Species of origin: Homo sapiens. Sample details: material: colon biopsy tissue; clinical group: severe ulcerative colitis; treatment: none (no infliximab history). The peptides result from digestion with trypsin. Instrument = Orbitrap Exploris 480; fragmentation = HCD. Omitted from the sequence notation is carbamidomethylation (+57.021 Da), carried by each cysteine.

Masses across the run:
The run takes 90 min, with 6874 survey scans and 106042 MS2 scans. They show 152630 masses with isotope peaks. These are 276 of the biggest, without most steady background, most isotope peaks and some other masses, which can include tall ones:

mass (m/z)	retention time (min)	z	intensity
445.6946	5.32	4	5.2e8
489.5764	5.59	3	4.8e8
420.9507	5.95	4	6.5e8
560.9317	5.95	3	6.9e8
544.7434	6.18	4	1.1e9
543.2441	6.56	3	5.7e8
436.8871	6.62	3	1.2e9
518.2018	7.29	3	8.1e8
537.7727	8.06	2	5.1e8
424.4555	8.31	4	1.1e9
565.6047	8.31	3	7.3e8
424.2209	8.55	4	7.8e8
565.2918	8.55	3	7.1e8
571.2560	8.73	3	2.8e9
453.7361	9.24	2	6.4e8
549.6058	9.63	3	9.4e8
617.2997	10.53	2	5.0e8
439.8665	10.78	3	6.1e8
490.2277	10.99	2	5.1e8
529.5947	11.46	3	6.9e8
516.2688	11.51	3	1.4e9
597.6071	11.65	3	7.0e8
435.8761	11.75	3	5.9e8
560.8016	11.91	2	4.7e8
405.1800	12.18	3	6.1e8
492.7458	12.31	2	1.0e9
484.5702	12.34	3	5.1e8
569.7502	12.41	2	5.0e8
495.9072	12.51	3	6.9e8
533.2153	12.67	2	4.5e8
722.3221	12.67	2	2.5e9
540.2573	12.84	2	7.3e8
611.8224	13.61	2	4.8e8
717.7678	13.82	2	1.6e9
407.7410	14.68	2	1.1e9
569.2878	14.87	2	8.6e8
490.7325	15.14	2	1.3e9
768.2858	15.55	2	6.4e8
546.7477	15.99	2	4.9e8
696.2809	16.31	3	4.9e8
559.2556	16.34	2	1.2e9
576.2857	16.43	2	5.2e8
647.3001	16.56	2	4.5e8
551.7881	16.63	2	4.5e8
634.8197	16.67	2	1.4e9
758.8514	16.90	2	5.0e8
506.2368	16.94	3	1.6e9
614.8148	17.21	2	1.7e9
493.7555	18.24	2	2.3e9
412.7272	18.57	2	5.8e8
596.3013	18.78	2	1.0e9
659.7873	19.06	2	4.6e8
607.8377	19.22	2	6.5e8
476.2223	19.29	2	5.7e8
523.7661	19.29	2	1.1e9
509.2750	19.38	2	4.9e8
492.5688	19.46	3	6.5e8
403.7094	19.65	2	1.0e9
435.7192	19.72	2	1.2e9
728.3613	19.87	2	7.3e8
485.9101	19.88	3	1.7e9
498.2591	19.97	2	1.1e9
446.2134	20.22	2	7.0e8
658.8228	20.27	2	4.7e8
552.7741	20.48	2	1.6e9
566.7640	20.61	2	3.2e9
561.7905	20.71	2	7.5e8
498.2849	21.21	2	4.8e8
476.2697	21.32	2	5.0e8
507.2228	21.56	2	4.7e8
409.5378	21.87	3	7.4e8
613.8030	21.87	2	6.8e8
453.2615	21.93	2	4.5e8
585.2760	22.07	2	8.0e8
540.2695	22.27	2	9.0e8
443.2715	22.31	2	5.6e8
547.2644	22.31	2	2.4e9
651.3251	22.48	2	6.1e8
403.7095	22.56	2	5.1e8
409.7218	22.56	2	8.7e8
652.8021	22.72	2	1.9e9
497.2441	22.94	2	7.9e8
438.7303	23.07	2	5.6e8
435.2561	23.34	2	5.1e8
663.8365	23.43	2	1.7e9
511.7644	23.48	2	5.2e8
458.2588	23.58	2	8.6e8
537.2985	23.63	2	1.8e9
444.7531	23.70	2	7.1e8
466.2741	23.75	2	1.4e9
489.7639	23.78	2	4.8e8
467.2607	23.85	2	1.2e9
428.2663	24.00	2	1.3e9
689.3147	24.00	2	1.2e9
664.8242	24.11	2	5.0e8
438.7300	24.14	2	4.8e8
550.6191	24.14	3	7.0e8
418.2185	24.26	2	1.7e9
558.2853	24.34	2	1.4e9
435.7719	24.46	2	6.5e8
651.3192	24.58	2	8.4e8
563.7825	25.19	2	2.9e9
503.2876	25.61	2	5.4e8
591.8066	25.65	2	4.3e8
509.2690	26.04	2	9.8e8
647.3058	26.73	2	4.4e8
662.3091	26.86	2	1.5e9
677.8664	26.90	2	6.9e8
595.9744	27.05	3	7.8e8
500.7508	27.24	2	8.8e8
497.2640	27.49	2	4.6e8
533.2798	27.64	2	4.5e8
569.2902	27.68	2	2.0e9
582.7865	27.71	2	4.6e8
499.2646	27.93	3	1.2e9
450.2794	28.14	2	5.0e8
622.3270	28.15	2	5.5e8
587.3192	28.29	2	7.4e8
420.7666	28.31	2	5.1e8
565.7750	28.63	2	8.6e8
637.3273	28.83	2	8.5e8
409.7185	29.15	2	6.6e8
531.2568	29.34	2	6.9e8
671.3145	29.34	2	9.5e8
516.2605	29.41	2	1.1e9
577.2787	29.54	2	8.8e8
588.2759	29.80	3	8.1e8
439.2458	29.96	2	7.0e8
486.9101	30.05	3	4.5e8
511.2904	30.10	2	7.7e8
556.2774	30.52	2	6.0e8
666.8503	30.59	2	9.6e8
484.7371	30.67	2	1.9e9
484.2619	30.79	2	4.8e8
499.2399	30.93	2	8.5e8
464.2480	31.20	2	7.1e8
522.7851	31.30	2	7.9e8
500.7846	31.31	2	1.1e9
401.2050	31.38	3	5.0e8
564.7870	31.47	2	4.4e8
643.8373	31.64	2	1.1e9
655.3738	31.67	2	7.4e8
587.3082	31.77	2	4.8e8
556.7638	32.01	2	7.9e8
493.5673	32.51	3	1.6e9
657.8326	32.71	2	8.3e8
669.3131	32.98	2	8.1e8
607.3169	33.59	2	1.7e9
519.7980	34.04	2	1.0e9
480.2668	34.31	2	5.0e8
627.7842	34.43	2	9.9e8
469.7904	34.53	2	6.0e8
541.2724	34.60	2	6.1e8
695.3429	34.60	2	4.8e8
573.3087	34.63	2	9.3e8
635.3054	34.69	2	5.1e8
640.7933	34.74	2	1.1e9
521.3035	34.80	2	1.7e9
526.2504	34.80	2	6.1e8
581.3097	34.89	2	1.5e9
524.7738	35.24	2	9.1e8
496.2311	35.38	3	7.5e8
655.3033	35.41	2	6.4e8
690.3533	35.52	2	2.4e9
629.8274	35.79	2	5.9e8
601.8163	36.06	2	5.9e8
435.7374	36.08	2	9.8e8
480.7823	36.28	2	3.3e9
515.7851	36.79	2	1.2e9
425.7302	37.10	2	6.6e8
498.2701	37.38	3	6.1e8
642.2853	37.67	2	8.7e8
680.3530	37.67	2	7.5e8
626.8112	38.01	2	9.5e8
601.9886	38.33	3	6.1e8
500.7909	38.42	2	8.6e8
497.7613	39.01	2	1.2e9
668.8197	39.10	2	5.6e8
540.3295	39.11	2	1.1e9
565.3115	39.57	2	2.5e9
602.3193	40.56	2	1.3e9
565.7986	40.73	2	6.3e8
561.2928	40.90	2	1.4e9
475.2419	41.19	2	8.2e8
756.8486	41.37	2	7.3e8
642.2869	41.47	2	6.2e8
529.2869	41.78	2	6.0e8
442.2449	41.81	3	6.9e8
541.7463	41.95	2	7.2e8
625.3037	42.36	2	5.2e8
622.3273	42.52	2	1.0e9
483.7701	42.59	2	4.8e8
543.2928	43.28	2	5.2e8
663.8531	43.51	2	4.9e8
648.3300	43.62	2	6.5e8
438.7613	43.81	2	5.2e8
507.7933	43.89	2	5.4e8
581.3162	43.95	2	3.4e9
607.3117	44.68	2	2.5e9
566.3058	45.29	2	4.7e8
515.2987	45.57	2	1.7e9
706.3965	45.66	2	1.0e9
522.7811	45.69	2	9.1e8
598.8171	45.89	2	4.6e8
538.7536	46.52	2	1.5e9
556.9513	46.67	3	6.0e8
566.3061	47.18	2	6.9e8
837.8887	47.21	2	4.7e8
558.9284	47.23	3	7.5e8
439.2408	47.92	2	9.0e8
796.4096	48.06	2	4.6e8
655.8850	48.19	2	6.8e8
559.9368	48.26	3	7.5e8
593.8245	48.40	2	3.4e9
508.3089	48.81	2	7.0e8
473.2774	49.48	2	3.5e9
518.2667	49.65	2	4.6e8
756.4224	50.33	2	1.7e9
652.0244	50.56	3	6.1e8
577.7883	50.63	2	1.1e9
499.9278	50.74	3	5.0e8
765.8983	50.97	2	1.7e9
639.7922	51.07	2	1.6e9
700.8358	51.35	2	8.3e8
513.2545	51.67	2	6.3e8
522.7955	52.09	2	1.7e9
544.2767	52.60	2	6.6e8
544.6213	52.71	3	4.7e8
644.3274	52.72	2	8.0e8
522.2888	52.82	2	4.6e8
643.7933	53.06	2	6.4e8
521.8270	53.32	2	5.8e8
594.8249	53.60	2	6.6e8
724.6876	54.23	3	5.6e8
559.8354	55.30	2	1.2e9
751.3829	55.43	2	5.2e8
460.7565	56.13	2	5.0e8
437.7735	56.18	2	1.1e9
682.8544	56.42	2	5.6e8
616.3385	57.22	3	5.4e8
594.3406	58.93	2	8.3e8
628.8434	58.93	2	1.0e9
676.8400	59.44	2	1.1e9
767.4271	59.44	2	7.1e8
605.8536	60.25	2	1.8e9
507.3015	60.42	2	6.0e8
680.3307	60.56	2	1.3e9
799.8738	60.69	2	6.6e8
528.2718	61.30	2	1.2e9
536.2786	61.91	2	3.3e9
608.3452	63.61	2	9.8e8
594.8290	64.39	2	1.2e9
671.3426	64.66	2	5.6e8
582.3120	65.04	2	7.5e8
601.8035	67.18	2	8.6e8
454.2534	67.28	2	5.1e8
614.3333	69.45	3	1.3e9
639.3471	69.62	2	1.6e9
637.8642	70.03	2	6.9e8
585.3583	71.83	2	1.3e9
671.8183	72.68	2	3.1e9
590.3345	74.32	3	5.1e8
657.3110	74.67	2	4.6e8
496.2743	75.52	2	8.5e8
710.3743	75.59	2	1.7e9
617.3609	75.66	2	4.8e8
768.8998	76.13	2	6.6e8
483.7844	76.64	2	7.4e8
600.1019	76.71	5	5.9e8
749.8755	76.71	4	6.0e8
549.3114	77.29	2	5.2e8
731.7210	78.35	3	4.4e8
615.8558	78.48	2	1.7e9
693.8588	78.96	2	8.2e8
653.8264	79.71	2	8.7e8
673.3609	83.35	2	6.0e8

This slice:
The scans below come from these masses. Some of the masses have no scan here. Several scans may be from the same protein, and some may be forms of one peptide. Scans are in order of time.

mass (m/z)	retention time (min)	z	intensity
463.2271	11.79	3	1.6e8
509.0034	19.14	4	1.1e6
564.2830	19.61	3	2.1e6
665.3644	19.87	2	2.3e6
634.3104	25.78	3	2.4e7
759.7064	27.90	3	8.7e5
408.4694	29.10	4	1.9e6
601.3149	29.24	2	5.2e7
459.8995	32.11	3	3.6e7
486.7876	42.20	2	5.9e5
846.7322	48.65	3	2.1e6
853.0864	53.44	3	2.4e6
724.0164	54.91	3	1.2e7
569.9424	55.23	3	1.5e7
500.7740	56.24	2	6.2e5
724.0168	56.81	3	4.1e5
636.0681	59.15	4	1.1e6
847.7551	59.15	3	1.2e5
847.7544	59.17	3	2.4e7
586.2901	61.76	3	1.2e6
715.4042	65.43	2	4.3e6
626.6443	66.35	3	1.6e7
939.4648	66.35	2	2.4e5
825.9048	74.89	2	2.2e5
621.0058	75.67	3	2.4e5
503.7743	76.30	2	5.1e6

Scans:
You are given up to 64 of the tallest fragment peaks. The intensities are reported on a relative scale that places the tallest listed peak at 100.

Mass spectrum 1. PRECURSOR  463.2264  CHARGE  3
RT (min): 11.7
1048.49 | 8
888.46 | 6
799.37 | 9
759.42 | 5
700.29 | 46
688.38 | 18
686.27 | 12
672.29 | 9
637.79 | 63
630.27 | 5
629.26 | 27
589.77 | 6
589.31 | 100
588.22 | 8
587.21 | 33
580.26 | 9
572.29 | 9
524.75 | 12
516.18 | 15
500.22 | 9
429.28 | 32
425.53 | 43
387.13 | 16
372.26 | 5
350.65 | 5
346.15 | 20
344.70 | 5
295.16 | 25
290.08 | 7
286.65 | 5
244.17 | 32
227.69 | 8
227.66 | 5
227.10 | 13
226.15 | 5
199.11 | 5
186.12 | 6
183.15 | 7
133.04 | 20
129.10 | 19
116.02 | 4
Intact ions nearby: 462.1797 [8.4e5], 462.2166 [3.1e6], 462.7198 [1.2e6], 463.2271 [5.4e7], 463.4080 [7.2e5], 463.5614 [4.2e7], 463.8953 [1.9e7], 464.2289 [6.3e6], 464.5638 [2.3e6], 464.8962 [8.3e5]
Best hit: LPECEAVCGKPK
How sure: confident, 99%
From: Haptoglobin (HP, P00738) (or a close relative)
Assigned peaks: 244.17 y2; 372.26 y3; 429.28 y4; 589.31 y5; 295.16 y5²⁺; 688.38 y6; 344.70 y6²⁺; 759.42 y7; 888.46 y8; 1048.49 y9; 524.75 y9²⁺; 637.79 y11²⁺; 425.53 y11³⁺; 500.22 b4; 629.26 b5; 700.29 b6; 799.37 b7; 129.10 y1-H2O; 226.15 y2-H2O; 286.65 y5-NH3²⁺; 580.26 y10-H2O²⁺; 183.15 a2; 186.12 GK internal; 199.11 PE-CO internal; 227.10 PE internal; 290.08 EC internal; 346.15 CGK internal; 387.13 PEC internal; 516.18 PECE internal; 133.04 immonium C(cam)

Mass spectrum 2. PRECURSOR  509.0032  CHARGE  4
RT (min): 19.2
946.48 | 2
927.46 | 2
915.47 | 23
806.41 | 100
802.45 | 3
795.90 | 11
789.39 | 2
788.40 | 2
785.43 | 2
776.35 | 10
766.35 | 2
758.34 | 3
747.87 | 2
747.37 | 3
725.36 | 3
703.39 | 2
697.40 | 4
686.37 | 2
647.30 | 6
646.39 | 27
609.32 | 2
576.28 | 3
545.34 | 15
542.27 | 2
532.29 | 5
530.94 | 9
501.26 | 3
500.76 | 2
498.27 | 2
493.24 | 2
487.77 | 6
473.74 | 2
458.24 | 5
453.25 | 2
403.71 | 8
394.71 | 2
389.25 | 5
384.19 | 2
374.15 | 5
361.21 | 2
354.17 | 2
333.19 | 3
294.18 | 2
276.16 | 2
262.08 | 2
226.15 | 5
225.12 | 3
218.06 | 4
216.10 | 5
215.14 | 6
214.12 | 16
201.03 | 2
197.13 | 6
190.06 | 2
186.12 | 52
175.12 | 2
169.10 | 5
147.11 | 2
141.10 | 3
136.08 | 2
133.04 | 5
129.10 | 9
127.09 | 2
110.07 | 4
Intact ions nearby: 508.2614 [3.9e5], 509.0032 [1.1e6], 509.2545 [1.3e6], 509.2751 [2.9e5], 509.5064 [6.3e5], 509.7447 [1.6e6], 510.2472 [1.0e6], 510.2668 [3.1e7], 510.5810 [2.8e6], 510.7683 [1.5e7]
Best hit: GCPKPPEIAHGYVEHSVR
How sure: fairly confident, 90%
From: Haptoglobin (HP, P00738)
Assigned peaks: 175.12 y1; 361.21 y3; 498.27 y4; 946.48 y8; 473.74 y8²⁺; 542.27 y9²⁺; 747.37 y13²⁺; 795.90 y14²⁺; 530.94 y14³⁺; 218.06 b2; 766.35 b7; 190.06 a2; 110.07 immonium H; 133.04 immonium C(cam); 136.08 immonium Y

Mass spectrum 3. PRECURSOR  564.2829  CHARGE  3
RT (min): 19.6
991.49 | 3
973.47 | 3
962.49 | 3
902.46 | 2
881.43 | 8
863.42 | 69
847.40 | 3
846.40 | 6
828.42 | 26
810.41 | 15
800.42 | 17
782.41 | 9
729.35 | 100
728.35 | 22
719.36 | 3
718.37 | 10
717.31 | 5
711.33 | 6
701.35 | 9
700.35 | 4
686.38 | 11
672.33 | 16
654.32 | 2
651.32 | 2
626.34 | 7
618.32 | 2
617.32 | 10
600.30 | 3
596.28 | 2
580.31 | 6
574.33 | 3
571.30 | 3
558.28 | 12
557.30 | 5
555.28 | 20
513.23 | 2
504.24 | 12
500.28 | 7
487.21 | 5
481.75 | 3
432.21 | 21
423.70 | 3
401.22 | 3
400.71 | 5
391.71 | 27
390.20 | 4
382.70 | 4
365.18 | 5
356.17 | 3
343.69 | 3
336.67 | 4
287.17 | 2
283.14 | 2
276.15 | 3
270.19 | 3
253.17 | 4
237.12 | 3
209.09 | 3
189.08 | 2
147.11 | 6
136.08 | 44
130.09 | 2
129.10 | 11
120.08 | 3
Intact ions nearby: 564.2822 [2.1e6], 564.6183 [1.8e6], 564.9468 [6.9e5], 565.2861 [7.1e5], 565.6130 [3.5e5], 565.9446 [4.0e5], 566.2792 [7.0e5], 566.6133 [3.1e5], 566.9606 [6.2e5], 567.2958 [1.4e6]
Best hit: LRTEGDGVYT[Dehydrated]LNNEK
How sure: tentative, 40%
From: Haptoglobin (HP, P00738), if the peptide is right
Assigned peaks: 147.11 y1; 276.15 y2; 390.20 y3; 504.24 y4; 617.32 y5; 863.42 y7; 432.21 y7²⁺; 962.49 y8; 481.75 y8²⁺; 596.28 y11²⁺; 711.33 y13²⁺; 270.19 b2; 500.28 b4; 557.30 b5; 672.33 b6; 336.67 b6²⁺; 729.35 b7; 365.18 b7²⁺; 828.42 b8; 991.49 b9; 651.32 b12²⁺; 129.10 y1-H2O; 130.09 y1-NH3; 487.21 y4-NH3; 600.30 y5-NH3; 846.40 y7-NH3; 423.70 y7-NH3²⁺; 253.17 b2-NH3; 654.32 b6-H2O; 356.17 b7-H2O²⁺; 810.41 b8-H2O; 973.47 b9-H2O; 701.35 a7; 800.42 a8; 558.28 precursor-H2O³⁺; 136.08 immonium Y

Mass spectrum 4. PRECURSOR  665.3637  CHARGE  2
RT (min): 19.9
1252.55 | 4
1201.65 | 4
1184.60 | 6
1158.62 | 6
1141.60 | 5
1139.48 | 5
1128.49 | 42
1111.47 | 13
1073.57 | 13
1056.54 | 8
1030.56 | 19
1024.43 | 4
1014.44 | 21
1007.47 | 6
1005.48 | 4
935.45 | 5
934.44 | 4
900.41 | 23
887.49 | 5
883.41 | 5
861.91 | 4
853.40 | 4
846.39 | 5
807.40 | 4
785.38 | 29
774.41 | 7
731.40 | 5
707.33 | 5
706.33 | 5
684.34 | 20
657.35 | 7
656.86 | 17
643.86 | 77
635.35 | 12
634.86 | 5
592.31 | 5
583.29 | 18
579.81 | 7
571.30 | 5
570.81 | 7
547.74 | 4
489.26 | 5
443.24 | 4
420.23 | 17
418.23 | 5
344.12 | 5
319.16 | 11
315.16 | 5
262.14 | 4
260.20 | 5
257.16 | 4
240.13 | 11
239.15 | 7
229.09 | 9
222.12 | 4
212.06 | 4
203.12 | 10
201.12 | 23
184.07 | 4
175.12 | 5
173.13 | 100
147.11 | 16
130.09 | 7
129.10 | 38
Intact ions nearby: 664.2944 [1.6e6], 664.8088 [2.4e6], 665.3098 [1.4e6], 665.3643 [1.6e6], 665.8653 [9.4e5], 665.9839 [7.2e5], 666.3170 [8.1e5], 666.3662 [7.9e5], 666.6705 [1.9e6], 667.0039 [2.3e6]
Best hit: KQWINK[Carbamyl]AVGDK
How sure: fairly confident, 85%
From: Haptoglobin (HP, P00738) (or a close relative)
Assigned peaks: 147.11 y1; 262.14 y2; 319.16 y3; 418.23 y4; 489.26 y5; 774.41 y7; 887.49 y8; 1073.57 y9; 257.16 b2; 443.24 b3; 592.31 b10²⁺; 129.10 y1-H2O; 130.09 y1-NH3; 1056.54 y9-NH3; 1184.60 y10-NH3; 239.15 b2-H2O; 240.13 b2-NH3

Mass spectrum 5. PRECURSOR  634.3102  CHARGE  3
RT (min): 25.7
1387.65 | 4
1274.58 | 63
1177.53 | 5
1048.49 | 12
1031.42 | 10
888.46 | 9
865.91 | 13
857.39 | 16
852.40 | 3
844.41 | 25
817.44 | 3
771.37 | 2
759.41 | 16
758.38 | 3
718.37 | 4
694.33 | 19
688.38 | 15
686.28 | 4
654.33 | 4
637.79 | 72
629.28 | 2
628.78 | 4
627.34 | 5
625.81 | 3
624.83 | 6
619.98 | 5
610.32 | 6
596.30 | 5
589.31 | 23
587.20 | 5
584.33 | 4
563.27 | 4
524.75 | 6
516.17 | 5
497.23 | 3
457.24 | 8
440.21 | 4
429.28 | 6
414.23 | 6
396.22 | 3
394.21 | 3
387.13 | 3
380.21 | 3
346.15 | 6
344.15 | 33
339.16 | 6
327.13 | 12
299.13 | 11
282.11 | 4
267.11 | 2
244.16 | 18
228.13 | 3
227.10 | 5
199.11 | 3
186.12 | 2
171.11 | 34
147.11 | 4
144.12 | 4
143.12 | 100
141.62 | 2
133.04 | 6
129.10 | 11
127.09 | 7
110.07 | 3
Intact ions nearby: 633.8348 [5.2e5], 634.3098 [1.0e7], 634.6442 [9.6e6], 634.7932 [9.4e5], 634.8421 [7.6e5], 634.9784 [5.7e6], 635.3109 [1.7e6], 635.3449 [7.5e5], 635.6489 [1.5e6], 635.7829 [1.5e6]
Relative to scan 1, this peptide measures about 513.25 Da heavier. Recurring here: scan 1's y4, y5, y6, y7, y8, y9, y9²⁺ and y11²⁺.
Best hit: AVGDK[Carbamyl]LPECEAVCGKPK
How sure: leaning, 75%
From: Haptoglobin (HP, P00738) (or a close relative), if the peptide is right
Assigned peaks: 147.11 y1; 244.16 y2; 429.28 y4; 589.31 y5; 688.38 y6; 759.41 y7; 380.21 y7²⁺; 888.46 y8; 1048.49 y9; 524.75 y9²⁺; 1177.53 y10; 1274.58 y11; 637.79 y11²⁺; 1387.65 y12; 694.33 y12²⁺; 865.91 y15²⁺; 171.11 b2; 228.13 b3; 627.34 b6; 129.10 y1-H2O; 628.78 y11-H2O²⁺; 629.28 y11-NH3²⁺; 771.37 y13-NH3²⁺; 857.39 y15-NH3²⁺; 497.23 b5-NH3; 610.32 b6-NH3; 143.12 a2; 186.12 GK internal; 199.11 PE-CO internal; 227.10 PE internal; 344.15 GDK[Carbamyl] internal; 346.15 CGK internal; 387.13 PEC internal; 457.24 GDK[Carbamyl]L internal; 516.17 PECE internal; 686.28 PECEAV internal; 133.04 immonium C(cam)

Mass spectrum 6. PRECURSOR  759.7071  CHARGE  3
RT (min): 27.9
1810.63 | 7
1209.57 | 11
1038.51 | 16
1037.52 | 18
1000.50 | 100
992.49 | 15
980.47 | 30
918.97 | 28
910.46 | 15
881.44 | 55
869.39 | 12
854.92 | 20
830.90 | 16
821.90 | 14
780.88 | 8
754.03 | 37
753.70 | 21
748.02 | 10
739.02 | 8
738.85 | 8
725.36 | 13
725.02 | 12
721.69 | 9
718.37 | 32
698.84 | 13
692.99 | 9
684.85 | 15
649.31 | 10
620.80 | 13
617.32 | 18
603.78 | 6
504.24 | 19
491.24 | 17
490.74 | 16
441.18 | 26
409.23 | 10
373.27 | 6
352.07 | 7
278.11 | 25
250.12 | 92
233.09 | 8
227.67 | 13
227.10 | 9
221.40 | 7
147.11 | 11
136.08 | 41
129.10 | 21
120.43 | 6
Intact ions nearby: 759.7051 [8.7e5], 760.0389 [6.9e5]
Best hit: NYYKLRTEGDGVYTLNNEK
How sure: confident, 99%
From: Haptoglobin (HP, P00738)
Assigned peaks: 147.11 y1; 504.24 y4; 617.32 y5; 718.37 y6; 881.44 y7; 1037.52 y9; 1209.57 y11; 854.92 y15²⁺; 918.97 y16²⁺; 1000.50 y17²⁺; 721.69 y18³⁺; 278.11 b2; 441.18 b3; 620.80 b10²⁺; 649.31 b11²⁺; 698.84 b12²⁺; 830.90 b14²⁺; 129.10 y1-H2O; 910.46 y16-NH3²⁺; 821.90 b14-H2O²⁺; 992.49 b17-H2O²⁺; 250.12 a2; 753.70 precursor-H2O³⁺; 754.03 precursor-NH3³⁺; 136.08 immonium Y

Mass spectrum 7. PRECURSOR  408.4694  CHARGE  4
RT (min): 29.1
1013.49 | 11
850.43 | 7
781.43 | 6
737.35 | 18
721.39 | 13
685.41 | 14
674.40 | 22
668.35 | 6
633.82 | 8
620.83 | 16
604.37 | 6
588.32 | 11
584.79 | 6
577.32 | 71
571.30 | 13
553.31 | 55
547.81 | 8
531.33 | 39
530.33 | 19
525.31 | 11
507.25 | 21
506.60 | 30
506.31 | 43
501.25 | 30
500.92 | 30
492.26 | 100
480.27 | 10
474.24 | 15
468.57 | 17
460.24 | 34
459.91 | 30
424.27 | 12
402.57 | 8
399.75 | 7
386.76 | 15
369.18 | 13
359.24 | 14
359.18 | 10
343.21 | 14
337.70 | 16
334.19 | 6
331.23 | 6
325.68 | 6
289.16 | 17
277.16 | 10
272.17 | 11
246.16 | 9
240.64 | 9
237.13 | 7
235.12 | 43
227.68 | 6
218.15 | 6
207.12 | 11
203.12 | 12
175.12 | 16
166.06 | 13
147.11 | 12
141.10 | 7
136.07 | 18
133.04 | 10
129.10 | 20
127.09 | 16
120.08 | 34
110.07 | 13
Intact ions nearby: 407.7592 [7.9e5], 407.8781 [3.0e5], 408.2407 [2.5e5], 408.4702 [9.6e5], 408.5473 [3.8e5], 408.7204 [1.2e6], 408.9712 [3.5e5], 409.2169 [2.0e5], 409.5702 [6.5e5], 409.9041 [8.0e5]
Best hit: unknown

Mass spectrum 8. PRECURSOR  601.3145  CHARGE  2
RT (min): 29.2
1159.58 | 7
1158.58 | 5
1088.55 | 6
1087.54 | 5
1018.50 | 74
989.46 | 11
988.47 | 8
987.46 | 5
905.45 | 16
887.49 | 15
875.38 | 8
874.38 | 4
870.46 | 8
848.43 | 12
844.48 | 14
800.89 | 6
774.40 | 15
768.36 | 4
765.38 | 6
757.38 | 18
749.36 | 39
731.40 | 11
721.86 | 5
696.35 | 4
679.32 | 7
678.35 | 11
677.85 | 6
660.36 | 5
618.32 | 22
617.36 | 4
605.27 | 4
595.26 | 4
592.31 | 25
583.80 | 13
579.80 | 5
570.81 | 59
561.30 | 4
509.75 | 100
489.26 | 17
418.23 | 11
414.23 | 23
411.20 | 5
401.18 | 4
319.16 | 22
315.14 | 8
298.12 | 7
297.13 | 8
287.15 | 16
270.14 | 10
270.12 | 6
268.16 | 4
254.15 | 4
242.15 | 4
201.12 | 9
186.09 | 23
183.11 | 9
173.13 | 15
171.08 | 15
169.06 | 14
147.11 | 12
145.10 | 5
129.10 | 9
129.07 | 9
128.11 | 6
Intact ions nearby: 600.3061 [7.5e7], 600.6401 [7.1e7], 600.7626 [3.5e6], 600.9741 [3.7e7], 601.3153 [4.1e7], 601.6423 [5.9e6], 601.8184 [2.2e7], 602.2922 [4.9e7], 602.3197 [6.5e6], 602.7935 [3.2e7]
Compared with scan 4, the neutral mass is about 128.10 Da lighter. Shared peaks include scan 4's y1, y3, y4, y5, y7 and y8. Shifted by that mass: scan 4's b3 to 315.14 (b2 here).
Best hit: QWINK[Carbamyl]AVGDK
How sure: fairly confident, 90%
From: Haptoglobin (HP, P00738) (or a close relative)
Assigned peaks: 147.11 y1; 319.16 y3; 418.23 y4; 489.26 y5; 660.36 y6; 774.40 y7; 887.49 y8; 315.14 b2; 129.10 y1-H2O; 757.38 y7-NH3; 870.46 y8-NH3; 297.13 b2-H2O; 298.12 b2-NH3; 411.20 b3-NH3; 287.15 a2; 592.31 precursor-H2O²⁺

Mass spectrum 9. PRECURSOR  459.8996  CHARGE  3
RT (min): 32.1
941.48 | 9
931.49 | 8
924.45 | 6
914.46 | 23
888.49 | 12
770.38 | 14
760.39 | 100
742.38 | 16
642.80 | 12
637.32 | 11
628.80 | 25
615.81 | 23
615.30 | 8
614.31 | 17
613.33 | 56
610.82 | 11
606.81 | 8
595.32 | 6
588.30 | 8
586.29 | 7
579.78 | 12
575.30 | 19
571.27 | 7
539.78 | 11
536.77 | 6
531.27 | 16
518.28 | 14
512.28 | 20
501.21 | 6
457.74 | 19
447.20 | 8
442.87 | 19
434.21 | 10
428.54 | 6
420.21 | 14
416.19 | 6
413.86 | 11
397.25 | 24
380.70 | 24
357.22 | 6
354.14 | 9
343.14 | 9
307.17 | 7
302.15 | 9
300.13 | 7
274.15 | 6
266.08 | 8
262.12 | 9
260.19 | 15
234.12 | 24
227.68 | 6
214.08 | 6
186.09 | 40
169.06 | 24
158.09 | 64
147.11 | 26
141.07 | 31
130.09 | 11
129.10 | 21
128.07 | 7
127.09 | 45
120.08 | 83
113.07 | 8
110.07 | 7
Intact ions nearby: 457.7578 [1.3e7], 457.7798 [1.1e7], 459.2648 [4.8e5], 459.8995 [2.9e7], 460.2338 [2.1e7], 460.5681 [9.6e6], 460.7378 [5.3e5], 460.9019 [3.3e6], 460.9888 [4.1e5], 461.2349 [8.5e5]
Best hit: NANFK[Carbamyl]FTDHLK
How sure: leaning, 80%
Competing matches: [Carbamyl]-NANFKFTDHLK - doubtful, 10%
Localization is not certain.
From: Haptoglobin (HP, P00738)
Assigned peaks (top candidate): 147.11 y1; 260.19 y2; 397.25 y3; 512.28 y4; 613.33 y5; 307.17 y5²⁺; 760.39 y6; 380.70 y6²⁺; 931.49 y7; 539.78 y8²⁺; 186.09 b2; 300.13 b3; 447.20 b4; 129.10 y1-H2O; 130.09 y1-NH3; 595.32 y5-H2O; 742.38 y6-H2O; 914.46 y7-NH3; 457.74 y7-NH3²⁺; 531.27 y8-NH3²⁺; 588.30 y9-NH3²⁺; 169.06 b2-NH3; 158.09 a2; 234.12 NF-CO internal; 262.12 NF internal; 354.14 TDH internal; 501.21 FTDH internal; 110.07 immonium H; 120.08 immonium F

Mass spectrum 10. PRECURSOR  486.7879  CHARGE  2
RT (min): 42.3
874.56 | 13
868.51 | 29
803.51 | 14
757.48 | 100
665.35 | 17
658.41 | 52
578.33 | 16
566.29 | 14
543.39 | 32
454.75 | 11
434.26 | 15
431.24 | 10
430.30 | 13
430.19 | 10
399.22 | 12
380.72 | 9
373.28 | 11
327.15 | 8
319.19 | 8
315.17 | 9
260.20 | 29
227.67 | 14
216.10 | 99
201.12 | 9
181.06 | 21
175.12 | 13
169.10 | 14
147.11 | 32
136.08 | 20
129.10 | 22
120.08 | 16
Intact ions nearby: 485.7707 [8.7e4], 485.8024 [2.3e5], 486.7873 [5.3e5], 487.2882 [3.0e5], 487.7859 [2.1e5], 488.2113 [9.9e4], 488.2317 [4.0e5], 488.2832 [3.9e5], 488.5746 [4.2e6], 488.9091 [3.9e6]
Best hit: SQVDIGLIK
How sure: confident, 99%
From: Haptoglobin (HP, P00738)
Assigned peaks: 147.11 y1; 260.20 y2; 373.28 y3; 430.30 y4; 543.39 y5; 658.41 y6; 757.48 y7; 216.10 b2; 315.17 b3; 430.19 b4; 129.10 y1-H2O; 868.51 y8-NH3; 434.26 y8-H2O²⁺; 399.22 DIGL internal

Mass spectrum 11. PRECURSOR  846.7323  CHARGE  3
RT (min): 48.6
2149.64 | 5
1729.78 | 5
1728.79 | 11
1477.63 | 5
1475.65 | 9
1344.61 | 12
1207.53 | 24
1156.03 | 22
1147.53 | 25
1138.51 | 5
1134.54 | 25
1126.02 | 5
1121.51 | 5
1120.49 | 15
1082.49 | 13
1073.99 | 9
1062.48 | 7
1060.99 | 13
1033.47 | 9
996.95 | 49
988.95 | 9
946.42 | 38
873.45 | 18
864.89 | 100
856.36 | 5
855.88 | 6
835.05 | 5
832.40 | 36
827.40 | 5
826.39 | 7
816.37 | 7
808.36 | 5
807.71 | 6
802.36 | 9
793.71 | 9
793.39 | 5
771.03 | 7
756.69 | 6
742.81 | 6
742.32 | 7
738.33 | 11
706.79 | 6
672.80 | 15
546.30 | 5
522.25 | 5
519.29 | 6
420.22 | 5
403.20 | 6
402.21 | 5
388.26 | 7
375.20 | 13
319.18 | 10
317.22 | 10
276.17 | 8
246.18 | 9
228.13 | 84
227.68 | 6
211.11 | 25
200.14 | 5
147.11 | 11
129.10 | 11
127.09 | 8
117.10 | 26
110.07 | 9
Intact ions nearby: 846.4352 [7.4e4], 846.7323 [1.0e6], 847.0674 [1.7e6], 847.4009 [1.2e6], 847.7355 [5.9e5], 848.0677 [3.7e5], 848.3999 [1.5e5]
Best hit: VQFK[Carbamyl]TYPGVMHSSCPQEMAAVK
How sure: fairly confident, 90%
From: Acyl-protein thioesterase 2 (LYPLA2, O95372)
Assigned peaks: 147.11 y1; 246.18 y2; 317.22 y3; 388.26 y4; 519.29 y5; 873.45 y8; 1033.47 y9; 1207.53 y11; 1344.61 y12; 672.80 y12²⁺; 1475.65 y13; 738.33 y13²⁺; 816.37 y15²⁺; 1728.79 y16; 864.89 y16²⁺; 946.42 y17²⁺; 996.95 y18²⁺; 1082.49 y19²⁺; 1156.03 y20²⁺; 771.03 y20³⁺; 228.13 b2; 375.20 b3; 546.30 b4; 129.10 y1-H2O; 855.88 y16-H2O²⁺; 1073.99 y19-NH3²⁺; 1147.53 y20-NH3²⁺; 211.11 b2-NH3; 793.39 b6-NH3; 1138.51 b20-NH3²⁺; 200.14 a2; 319.18 FK[Carbamyl] internal; 522.25 PGVMH internal; 110.07 immonium H

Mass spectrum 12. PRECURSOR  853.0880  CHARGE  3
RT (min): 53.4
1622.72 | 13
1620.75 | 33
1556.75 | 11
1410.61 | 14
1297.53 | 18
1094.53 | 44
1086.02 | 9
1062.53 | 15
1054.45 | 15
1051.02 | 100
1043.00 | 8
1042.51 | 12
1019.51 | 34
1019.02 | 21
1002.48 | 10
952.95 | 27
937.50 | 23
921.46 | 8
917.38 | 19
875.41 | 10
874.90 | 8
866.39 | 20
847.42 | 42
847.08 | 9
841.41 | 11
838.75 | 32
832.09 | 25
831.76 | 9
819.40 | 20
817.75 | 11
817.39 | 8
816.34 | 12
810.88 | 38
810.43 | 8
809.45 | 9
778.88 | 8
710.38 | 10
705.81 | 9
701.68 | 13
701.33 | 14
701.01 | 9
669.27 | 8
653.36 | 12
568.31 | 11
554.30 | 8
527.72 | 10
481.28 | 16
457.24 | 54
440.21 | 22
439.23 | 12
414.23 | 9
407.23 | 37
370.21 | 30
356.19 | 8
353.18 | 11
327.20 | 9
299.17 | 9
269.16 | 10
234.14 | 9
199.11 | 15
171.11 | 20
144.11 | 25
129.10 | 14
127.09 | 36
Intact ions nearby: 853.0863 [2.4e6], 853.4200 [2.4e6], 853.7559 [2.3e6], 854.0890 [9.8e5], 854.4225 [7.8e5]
Best hit: TPK[Carbamyl]SPVGVQPILNEHTFCAGM[Oxidation]SK
How sure: leaning, 80%
Competing matches: [Carbamyl]-TPKSPVGVQPILNEHTFCAGM[Oxidation]SK - doubtful, 10%
Localization is not certain.
From: Haptoglobin (HP, P00738)
Assigned peaks (top candidate): 234.14 y2; 669.27 y6; 816.34 y7; 917.38 y8; 1054.45 y9; 527.72 y9²⁺; 1297.53 y11; 1410.61 y12; 705.81 y12²⁺; 1620.75 y14; 810.88 y14²⁺; 874.90 y15²⁺; 952.95 y17²⁺; 1002.48 y18²⁺; 1051.02 y19²⁺; 1094.53 y20²⁺; 819.40 y22³⁺; 199.11 b2; 370.21 b3; 457.24 b4; 554.30 b5; 653.36 b6; 710.38 b7; 809.45 b8; 937.50 b9; 129.10 y1-H2O; 1556.75 y14-CH4SO; 778.88 y14-CH4SO²⁺; 866.39 y15-NH3²⁺; 1019.02 y19-CH4SO²⁺; 1042.51 y19-NH3²⁺; 1062.53 y20-CH4SO²⁺; 1086.02 y20-NH3²⁺; 353.18 b3-NH3; 439.23 b4-H2O; 440.21 b4-NH3; 171.11 a2; 831.76 precursor-CH4SO³⁺; 847.08 precursor-H2O³⁺; 847.42 precursor-NH3³⁺; 269.16 PK[Carbamyl] internal; 356.19 PK[Carbamyl]S internal; 481.28 PVGVQ internal; 832.09 precursor-CH4SO³⁺ isotope; 875.41 y15²⁺ isotope; 1019.51 y19-CH4SO²⁺ isotope

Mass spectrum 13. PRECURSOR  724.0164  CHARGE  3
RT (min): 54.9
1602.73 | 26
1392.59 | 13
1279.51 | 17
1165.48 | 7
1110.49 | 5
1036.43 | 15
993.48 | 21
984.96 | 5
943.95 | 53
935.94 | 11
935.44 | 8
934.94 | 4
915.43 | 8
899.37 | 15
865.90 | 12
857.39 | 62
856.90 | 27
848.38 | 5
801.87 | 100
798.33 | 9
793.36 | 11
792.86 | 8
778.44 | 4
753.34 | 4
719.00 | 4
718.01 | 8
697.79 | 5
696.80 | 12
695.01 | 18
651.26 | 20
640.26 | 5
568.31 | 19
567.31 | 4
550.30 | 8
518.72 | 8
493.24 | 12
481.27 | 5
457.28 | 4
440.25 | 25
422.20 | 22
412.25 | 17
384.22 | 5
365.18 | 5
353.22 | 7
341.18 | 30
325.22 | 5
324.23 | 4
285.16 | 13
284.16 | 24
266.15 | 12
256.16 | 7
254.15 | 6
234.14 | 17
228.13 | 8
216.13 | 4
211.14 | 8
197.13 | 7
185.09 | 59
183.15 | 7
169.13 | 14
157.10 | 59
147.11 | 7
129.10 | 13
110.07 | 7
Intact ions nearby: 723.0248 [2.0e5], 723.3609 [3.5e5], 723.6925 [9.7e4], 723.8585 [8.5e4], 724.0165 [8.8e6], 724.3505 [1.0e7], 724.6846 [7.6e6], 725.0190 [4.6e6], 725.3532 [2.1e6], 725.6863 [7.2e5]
Best hit: SPVGVQPILNEHTFCAGM[Oxidation]S[Dehydrated]K
How sure: tentative, 55%
From: Haptoglobin (HP, P00738), if the peptide is right
Assigned peaks: 147.11 y1; 216.13 y2; 651.26 y6; 798.33 y7; 899.37 y8; 1036.43 y9; 518.72 y9²⁺; 1165.48 y10; 1279.51 y11; 640.26 y11²⁺; 1392.59 y12; 696.80 y12²⁺; 753.34 y13²⁺; 1602.73 y14; 801.87 y14²⁺; 865.90 y15²⁺; 915.43 y16²⁺; 943.95 y17²⁺; 993.48 y18²⁺; 695.01 y19³⁺; 185.09 b2; 284.16 b3; 341.18 b4; 440.25 b5; 568.31 b6; 778.44 b8; 129.10 y1-H2O; 792.86 y14-H2O²⁺; 793.36 y14-NH3²⁺; 856.90 y15-H2O²⁺; 857.39 y15-NH3²⁺; 934.94 y17-H2O²⁺; 935.44 y17-NH3²⁺; 984.96 y18-NH3²⁺; 266.15 b3-H2O; 550.30 b6-H2O; 157.10 a2; 256.16 a3; 412.25 a5; 718.01 precursor-H2O³⁺; 169.13 PV-CO internal; 183.15 PI-CO internal; 197.13 PV internal; 211.14 PI internal; 228.13 VQ internal; 254.15 PVG internal; 285.16 GVQ internal; 324.23 PIL internal; 353.22 PVGV internal; 384.22 VGVQ internal; 481.27 PVGVQ internal; 567.31 PILNE internal; 110.07 immonium H; 935.94 y17-NH3²⁺ isotope

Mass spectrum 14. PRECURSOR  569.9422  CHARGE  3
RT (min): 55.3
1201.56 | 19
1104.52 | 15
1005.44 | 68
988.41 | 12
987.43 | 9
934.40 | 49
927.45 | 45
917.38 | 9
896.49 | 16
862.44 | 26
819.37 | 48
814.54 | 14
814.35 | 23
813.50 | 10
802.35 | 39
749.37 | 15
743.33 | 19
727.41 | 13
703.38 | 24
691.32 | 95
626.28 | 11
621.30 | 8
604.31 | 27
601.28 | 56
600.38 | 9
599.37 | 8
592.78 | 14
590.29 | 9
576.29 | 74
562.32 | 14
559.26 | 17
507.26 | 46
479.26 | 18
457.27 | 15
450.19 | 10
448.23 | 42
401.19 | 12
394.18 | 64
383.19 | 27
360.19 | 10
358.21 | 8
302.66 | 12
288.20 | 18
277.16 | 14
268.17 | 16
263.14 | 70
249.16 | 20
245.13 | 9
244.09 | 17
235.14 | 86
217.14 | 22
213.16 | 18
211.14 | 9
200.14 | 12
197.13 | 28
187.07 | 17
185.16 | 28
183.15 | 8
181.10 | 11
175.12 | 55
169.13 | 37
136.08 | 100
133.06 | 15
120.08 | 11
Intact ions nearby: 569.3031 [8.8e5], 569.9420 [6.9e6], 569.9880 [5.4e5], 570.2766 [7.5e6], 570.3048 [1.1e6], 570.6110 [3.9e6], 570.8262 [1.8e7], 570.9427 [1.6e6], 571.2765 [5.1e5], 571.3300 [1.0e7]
Best hit: YVMLPVADQDQCIR
How sure: confident, 99%
From: Haptoglobin (HP, P00738)
Assigned peaks: 175.12 y1; 288.20 y2; 448.23 y3; 576.29 y4; 691.32 y5; 819.37 y6; 934.40 y7; 1005.44 y8; 1201.56 y10; 601.28 y10²⁺; 263.14 b2; 394.18 b3; 507.26 b4; 604.31 b5; 703.38 b6; 559.26 y4-NH3; 802.35 y6-NH3; 401.19 y6-H2O²⁺; 917.38 y7-NH3; 987.43 y8-H2O; 988.41 y8-NH3; 245.13 b2-H2O; 235.14 a2; 479.26 a4; 169.13 PV-CO internal; 183.15 LP-CO internal; 187.07 AD internal; 197.13 PV internal; 211.14 LP internal; 244.09 DQ internal; 268.17 PVA internal; 383.19 PVAD internal; 626.28 PVADQD internal; 136.08 immonium Y

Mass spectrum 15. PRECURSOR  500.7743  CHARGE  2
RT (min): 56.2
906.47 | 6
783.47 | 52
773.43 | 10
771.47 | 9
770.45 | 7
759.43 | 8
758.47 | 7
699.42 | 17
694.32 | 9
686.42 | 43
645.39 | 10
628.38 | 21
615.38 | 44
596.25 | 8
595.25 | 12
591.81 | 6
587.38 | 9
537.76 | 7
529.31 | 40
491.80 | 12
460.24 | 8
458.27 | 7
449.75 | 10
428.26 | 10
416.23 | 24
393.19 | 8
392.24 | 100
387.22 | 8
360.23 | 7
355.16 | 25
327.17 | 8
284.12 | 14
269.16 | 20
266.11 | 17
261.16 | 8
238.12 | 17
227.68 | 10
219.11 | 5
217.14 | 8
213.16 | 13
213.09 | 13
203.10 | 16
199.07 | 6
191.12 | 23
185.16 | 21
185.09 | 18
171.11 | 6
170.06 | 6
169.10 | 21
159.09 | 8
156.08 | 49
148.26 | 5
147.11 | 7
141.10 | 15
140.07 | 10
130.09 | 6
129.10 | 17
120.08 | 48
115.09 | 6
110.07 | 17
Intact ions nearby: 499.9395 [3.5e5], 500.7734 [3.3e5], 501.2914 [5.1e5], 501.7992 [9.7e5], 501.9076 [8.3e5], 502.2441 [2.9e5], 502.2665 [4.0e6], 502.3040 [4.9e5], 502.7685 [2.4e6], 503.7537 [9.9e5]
Best hit: ETAAVIFLH
How sure: confident, 99%
From: Acyl-protein thioesterase 2 (LYPLA2, O95372)
Assigned peaks: 156.08 y1; 269.16 y2; 416.23 y3; 529.31 y4; 628.38 y5; 699.42 y6; 770.45 y7; 213.09 b2-H2O; 284.12 b3-H2O; 355.16 b4-H2O; 203.10 a2; 360.23 VIF internal; 110.07 immonium H; 120.08 immonium F

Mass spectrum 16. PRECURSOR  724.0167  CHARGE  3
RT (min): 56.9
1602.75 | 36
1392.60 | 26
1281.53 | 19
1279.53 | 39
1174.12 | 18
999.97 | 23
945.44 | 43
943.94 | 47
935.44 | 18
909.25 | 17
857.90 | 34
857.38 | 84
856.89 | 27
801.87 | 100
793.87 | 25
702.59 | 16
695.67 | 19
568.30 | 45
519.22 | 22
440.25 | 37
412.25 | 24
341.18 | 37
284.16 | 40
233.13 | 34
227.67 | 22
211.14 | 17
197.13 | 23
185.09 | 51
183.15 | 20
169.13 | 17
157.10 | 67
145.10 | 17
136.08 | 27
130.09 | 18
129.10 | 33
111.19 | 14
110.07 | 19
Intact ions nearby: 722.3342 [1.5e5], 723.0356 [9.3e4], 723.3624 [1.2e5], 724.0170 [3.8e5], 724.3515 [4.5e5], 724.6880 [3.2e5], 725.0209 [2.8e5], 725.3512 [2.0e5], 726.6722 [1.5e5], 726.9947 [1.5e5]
Best hit: SPVGVQPILNEHT[Dehydrated]FCAGM[Oxidation]SK
How sure: doubtful, 15%
Competing matches: SPVGVQPILNEHTFCAGM[Oxidation]S[Dehydrated]K - doubtful, 10%; SPVGVQPILNE[Dehydrated]HTFCAGM[Oxidation]SK - doubtful, 10%
Localization is not certain.
From: Haptoglobin (HP, P00738), if the peptide is right
Assigned peaks (top candidate): 1279.53 y11; 1392.60 y12; 1602.75 y14; 801.87 y14²⁺; 943.94 y17²⁺; 185.09 b2; 284.16 b3; 341.18 b4; 440.25 b5; 568.30 b6; 129.10 y1-H2O; 130.09 y1-NH3; 856.89 y15-H2O²⁺; 857.38 y15-NH3²⁺; 935.44 y17-NH3²⁺; 157.10 a2; 412.25 a5; 169.13 PV-CO internal; 183.15 PI-CO internal; 197.13 PV internal; 211.14 PI internal; 110.07 immonium H

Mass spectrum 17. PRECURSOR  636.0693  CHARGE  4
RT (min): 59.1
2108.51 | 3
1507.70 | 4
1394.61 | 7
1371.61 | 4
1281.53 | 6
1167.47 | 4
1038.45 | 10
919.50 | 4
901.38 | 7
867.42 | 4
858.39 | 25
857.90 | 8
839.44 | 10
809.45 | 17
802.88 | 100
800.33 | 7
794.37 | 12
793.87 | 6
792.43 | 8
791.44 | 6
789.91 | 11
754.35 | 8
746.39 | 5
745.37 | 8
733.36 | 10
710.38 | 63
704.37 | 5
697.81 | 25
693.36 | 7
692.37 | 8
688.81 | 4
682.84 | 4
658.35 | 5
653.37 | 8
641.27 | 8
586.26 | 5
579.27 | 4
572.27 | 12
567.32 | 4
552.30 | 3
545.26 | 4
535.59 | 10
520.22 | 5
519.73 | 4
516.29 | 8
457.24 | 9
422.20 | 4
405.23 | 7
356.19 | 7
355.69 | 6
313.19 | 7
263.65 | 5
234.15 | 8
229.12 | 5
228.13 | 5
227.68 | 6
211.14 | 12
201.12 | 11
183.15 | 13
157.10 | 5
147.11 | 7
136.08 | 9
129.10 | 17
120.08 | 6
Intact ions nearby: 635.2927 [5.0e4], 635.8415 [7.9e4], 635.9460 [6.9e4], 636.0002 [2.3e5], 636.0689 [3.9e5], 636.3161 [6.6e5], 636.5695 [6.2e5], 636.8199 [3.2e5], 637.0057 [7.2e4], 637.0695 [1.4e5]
Best hit: [Carbamyl]-TPKSPVGVQPILNEHTFCAGMSK
How sure: fairly confident, 85%
From: Haptoglobin (HP, P00738)
Assigned peaks: 147.11 y1; 234.15 y2; 422.20 y4; 800.33 y7; 901.38 y8; 1038.45 y9; 519.73 y9²⁺; 1167.47 y10; 1281.53 y11; 641.27 y11²⁺; 1394.61 y12; 697.81 y12²⁺; 1507.70 y13; 754.35 y13²⁺; 802.88 y14²⁺; 535.59 y14³⁺; 457.24 b4; 653.37 b6; 710.38 b7; 355.69 b7²⁺; 809.45 b8; 405.23 b8²⁺; 129.10 y1-H2O; 688.81 y12-H2O²⁺; 793.87 y14-H2O²⁺; 794.37 y14-NH3²⁺; 857.90 y15-H2O²⁺; 858.39 y15-NH3²⁺; 692.37 b7-H2O; 693.36 b7-NH3; 791.44 b8-H2O; 792.43 b8-NH3; 919.50 b9-H2O; 157.10 VG internal; 183.15 PI-CO internal; 211.14 PI internal; 228.13 VQ internal; 313.19 PKS internal; 704.37 PILNEH internal; 120.08 immonium F

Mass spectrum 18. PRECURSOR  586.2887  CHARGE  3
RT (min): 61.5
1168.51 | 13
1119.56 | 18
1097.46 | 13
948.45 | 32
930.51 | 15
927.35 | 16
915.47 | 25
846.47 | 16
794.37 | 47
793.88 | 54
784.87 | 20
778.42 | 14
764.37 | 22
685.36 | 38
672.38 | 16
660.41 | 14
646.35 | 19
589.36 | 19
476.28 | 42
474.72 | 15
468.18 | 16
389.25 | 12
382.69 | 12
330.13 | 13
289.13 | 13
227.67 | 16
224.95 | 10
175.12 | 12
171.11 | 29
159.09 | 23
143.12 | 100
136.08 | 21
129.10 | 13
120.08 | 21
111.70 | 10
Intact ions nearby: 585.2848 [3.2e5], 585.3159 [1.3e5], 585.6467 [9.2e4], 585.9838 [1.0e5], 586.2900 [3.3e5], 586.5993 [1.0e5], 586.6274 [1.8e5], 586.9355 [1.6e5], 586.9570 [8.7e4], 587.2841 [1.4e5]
Best hit: GLGDTGHSWADALSTIR
How sure: confident, 99%
From: Acyl-protein thioesterase 2 (LYPLA2, O95372)
Assigned peaks: 175.12 y1; 389.25 y3; 476.28 y4; 589.36 y5; 660.41 y6; 846.47 y8; 793.88 y15²⁺; 171.11 b2; 1097.46 b11; 1168.51 b12; 784.87 y15-H2O²⁺; 143.12 a2; 159.09 immonium W

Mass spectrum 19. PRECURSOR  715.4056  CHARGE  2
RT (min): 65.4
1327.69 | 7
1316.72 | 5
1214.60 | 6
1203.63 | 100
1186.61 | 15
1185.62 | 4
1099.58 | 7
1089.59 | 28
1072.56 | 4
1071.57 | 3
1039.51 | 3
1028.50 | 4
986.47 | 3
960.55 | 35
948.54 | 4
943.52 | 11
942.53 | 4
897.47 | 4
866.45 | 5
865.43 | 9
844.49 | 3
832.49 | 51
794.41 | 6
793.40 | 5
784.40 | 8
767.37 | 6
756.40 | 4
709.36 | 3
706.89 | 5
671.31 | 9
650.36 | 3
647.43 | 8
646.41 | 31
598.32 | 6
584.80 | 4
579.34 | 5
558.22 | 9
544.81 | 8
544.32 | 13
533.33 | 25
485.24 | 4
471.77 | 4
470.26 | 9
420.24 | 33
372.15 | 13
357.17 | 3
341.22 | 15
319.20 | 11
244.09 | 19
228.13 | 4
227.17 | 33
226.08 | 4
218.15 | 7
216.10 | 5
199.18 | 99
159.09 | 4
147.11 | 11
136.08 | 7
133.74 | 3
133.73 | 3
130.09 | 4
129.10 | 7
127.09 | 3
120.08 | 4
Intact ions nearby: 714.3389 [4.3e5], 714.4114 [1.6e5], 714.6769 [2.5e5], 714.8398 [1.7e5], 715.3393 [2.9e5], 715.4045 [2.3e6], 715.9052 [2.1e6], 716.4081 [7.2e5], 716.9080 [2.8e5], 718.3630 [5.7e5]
Best hit: LINEQWLLTTAK
How sure: confident, 99%
From: Haptoglobin (HP, P00738) (or a close relative)
Assigned peaks: 147.11 y1; 218.15 y2; 319.20 y3; 420.24 y4; 533.33 y5; 646.41 y6; 832.49 y7; 960.55 y8; 1089.59 y9; 1203.63 y10; 1316.72 y11; 227.17 b2; 341.22 b3; 470.26 b4; 598.32 b5; 784.40 b6; 897.47 b7; 129.10 y1-H2O; 130.09 y1-NH3; 942.53 y8-H2O; 943.52 y8-NH3; 471.77 y8-H2O²⁺; 1072.56 y9-NH3; 1185.62 y10-H2O; 1186.61 y10-NH3; 767.37 b6-NH3; 199.18 a2; 756.40 a6; 706.89 precursor-NH3²⁺; 216.10 NE-CO internal; 226.08 NE-H2O internal; 228.13 IN internal; 244.09 NE internal; 357.17 INE internal; 485.24 INEQ internal; 558.22 NEQW internal; 159.09 immonium W

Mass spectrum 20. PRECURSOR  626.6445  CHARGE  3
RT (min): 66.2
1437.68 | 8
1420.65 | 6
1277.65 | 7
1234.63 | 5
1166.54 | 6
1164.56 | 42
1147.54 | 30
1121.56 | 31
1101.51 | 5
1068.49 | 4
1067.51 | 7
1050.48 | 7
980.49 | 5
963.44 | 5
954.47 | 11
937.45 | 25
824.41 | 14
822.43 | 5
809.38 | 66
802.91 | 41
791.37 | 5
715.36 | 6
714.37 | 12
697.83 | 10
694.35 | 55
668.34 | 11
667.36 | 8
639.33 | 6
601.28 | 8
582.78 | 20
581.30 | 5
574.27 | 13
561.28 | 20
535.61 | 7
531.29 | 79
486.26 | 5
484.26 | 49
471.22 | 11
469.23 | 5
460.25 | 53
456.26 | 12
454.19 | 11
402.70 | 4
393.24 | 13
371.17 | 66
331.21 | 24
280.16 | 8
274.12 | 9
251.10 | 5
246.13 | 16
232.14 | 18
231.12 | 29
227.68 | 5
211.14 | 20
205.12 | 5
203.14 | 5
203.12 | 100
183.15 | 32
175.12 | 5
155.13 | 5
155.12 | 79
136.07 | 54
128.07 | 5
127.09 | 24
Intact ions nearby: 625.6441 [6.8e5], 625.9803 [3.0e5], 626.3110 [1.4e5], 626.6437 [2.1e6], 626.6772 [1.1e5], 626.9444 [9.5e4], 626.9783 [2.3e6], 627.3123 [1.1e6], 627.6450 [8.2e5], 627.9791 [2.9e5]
Best hit: VMPICLPSK[Carbamyl]DYAEVGR
How sure: fairly confident, 90%
From: Haptoglobin (HP, P00738)
Assigned peaks: 175.12 y1; 232.14 y2; 331.21 y3; 460.25 y4; 531.29 y5; 694.35 y6; 809.38 y7; 1067.51 y9; 1164.56 y10; 582.78 y10²⁺; 1277.65 y11; 639.33 y11²⁺; 1437.68 y12; 824.41 y14²⁺; 231.12 b2; 601.28 b5; 714.37 b6; 791.37 y7-H2O; 963.44 y8-NH3; 1050.48 y9-NH3; 1147.54 y10-NH3; 574.27 y10-NH3²⁺; 1420.65 y12-NH3; 203.12 a2; 183.15 PI-CO internal; 211.14 PI internal; 246.13 IC-CO internal; 274.12 IC internal; 371.17 PIC internal; 484.26 PICL internal; 668.34 PICLPS internal; 136.07 immonium Y

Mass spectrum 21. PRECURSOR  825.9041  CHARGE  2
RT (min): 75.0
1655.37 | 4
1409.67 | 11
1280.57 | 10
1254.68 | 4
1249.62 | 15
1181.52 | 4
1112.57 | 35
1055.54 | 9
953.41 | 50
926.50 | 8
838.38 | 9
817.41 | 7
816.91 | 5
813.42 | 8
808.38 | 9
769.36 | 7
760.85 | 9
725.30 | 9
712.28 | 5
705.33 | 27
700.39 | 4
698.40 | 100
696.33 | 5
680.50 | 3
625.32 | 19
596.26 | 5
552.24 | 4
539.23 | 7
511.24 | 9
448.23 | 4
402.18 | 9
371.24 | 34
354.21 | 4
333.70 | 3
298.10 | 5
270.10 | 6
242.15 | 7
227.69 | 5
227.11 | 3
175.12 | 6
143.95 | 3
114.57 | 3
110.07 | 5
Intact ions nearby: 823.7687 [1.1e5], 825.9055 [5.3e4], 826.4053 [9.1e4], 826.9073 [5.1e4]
Best hit: LQCHGELDPMVPVR
How sure: confident, 99%
From: Acyl-protein thioesterase 2 (LYPLA2, O95372)
Assigned peaks: 175.12 y1; 371.24 y3; 698.40 y6; 813.42 y7; 926.50 y8; 1055.54 y9; 1112.57 y10; 1249.62 y11; 625.32 y11²⁺; 1409.67 y12; 705.33 y12²⁺; 769.36 y13²⁺; 242.15 b2; 402.18 b3; 539.23 b4; 596.26 b5; 725.30 b6; 838.38 b7; 953.41 b8; 1181.52 b10; 1280.57 b11; 354.21 y3-NH3; 696.33 y12-H2O²⁺; 760.85 y13-NH3²⁺; 511.24 a4; 270.10 CH-CO internal; 298.10 CH internal; 110.07 immonium H

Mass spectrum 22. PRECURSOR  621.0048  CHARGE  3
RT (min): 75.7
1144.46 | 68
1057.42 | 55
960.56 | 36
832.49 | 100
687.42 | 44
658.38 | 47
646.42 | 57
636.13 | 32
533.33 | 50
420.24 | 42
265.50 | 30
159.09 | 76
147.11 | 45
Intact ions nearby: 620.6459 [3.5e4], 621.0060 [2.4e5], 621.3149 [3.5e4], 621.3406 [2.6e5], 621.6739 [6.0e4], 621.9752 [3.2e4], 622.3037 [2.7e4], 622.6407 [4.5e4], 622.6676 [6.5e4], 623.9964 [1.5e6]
Compared with scan 19, the neutral mass is about 431.20 Da heavier. Recurring here: scan 19's y1, y4, y5, y6, y7 and y8. Shifted by that mass: scan 19's b2 to 658.38 (b7 here).
Best hit: TTGATLINEQWLLTTAK
How sure: fairly confident, 90%
From: Haptoglobin (HP, P00738) (or a close relative)
Assigned peaks: 147.11 y1; 420.24 y4; 533.33 y5; 646.42 y6; 832.49 y7; 960.56 y8; 658.38 b7; 159.09 immonium W

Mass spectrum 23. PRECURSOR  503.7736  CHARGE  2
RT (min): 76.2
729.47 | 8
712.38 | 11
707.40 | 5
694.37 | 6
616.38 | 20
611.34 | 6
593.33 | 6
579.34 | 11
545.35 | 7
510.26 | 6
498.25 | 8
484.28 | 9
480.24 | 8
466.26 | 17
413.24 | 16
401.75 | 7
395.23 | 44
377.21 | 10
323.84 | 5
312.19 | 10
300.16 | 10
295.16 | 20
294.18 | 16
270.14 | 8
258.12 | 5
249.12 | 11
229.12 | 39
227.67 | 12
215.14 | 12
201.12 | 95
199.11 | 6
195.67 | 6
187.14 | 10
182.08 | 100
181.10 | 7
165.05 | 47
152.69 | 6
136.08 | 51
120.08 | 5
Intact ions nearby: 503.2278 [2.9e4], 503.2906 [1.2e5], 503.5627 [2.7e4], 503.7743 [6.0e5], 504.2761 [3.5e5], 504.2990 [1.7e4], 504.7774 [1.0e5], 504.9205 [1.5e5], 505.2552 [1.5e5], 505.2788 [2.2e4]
Best hit: DIAPTLTLY
How sure: confident, 99%
From: Haptoglobin (HP, P00738) (or a close relative)
Assigned peaks: 182.08 y1; 295.16 y2; 707.40 y6; 229.12 b2; 300.16 b3; 498.25 b5; 611.34 b6; 712.38 b7; 480.24 b5-H2O; 593.33 b6-H2O; 694.37 b7-H2O; 201.12 a2; 181.10 PT-H2O internal; 187.14 TL-CO internal; 199.11 PT internal; 215.14 TL internal; 270.14 APT internal; 294.18 PTL-H2O internal; 312.19 PTL internal; 413.24 PTLT internal; 136.08 immonium Y

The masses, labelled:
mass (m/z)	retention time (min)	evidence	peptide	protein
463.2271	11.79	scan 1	LPECEAVCGKPK	HP (or a close relative)
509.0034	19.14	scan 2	GCPKPPEIAHGYVEHSVR	HP
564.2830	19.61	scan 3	LRTEGDGVYT[Dehydrated]LNNEK (only a guess)	HP, if the peptide is right
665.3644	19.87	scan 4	KQWINK[Carbamyl]AVGDK	HP (or a close relative)
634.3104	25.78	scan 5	AVGDK[Carbamyl]LPECEAVCGKPK (uncertain)	HP (or a close relative), if the peptide is right
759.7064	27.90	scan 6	NYYKLRTEGDGVYTLNNEK	HP
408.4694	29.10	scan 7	unknown	-
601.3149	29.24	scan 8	QWINK[Carbamyl]AVGDK	HP (or a close relative)
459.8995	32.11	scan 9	NANFK[Carbamyl]FTDHLK (site uncertain)	HP
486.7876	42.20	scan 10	SQVDIGLIK	HP
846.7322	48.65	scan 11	VQFK[Carbamyl]TYPGVMHSSCPQEMAAVK	LYPLA2
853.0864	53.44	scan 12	TPK[Carbamyl]SPVGVQPILNEHTFCAGM[Oxidation]SK (site uncertain)	HP
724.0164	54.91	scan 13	SPVGVQPILNEHTFCAGM[Oxidation]S[Dehydrated]K (uncertain)	HP, if the peptide is right
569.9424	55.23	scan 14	YVMLPVADQDQCIR	HP
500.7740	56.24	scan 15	ETAAVIFLH	LYPLA2
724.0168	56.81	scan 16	SPVGVQPILNEHT[Dehydrated]FCAGM[Oxidation]SK (only a guess)	HP, if the peptide is right
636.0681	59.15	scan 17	[Carbamyl]-TPKSPVGVQPILNEHTFCAGMSK	HP
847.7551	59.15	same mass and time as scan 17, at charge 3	[Carbamyl]-TPKSPVGVQPILNEHTFCAGMSK	HP
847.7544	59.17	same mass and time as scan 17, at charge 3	[Carbamyl]-TPKSPVGVQPILNEHTFCAGMSK	HP
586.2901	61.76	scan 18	GLGDTGHSWADALSTIR	LYPLA2
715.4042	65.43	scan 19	LINEQWLLTTAK	HP (or a close relative)
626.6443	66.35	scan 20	VMPICLPSK[Carbamyl]DYAEVGR	HP
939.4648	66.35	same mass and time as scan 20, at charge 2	VMPICLPSK[Carbamyl]DYAEVGR	HP
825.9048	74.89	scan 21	LQCHGELDPMVPVR	LYPLA2
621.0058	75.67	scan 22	TTGATLINEQWLLTTAK	HP (or a close relative)
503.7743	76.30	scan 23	DIAPTLTLY	HP (or a close relative)

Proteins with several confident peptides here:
- Scans 1, 2, 4, 6, 8, 9, 10, 12, 14, 17, 19, 20, 22 and 23: 13 peptides of Haptoglobin (HP, P00738). These scans cover residues 32-49, 72-82, 113-131, 142-153, 186-202, 216-224, 243-251, 262-277, 287-311 and 323-345 of its 406 residues. 6 of the peptides could also come from a close relative. Scans 3, 5, 13 and 16 may belong here too.
- Scans 11, 15, 18 and 21: 4 peptides of Acyl-protein thioesterase 2 (LYPLA2, O95372). These scans cover residues 23-48, 169-182 and 200-221 of its 231 residues.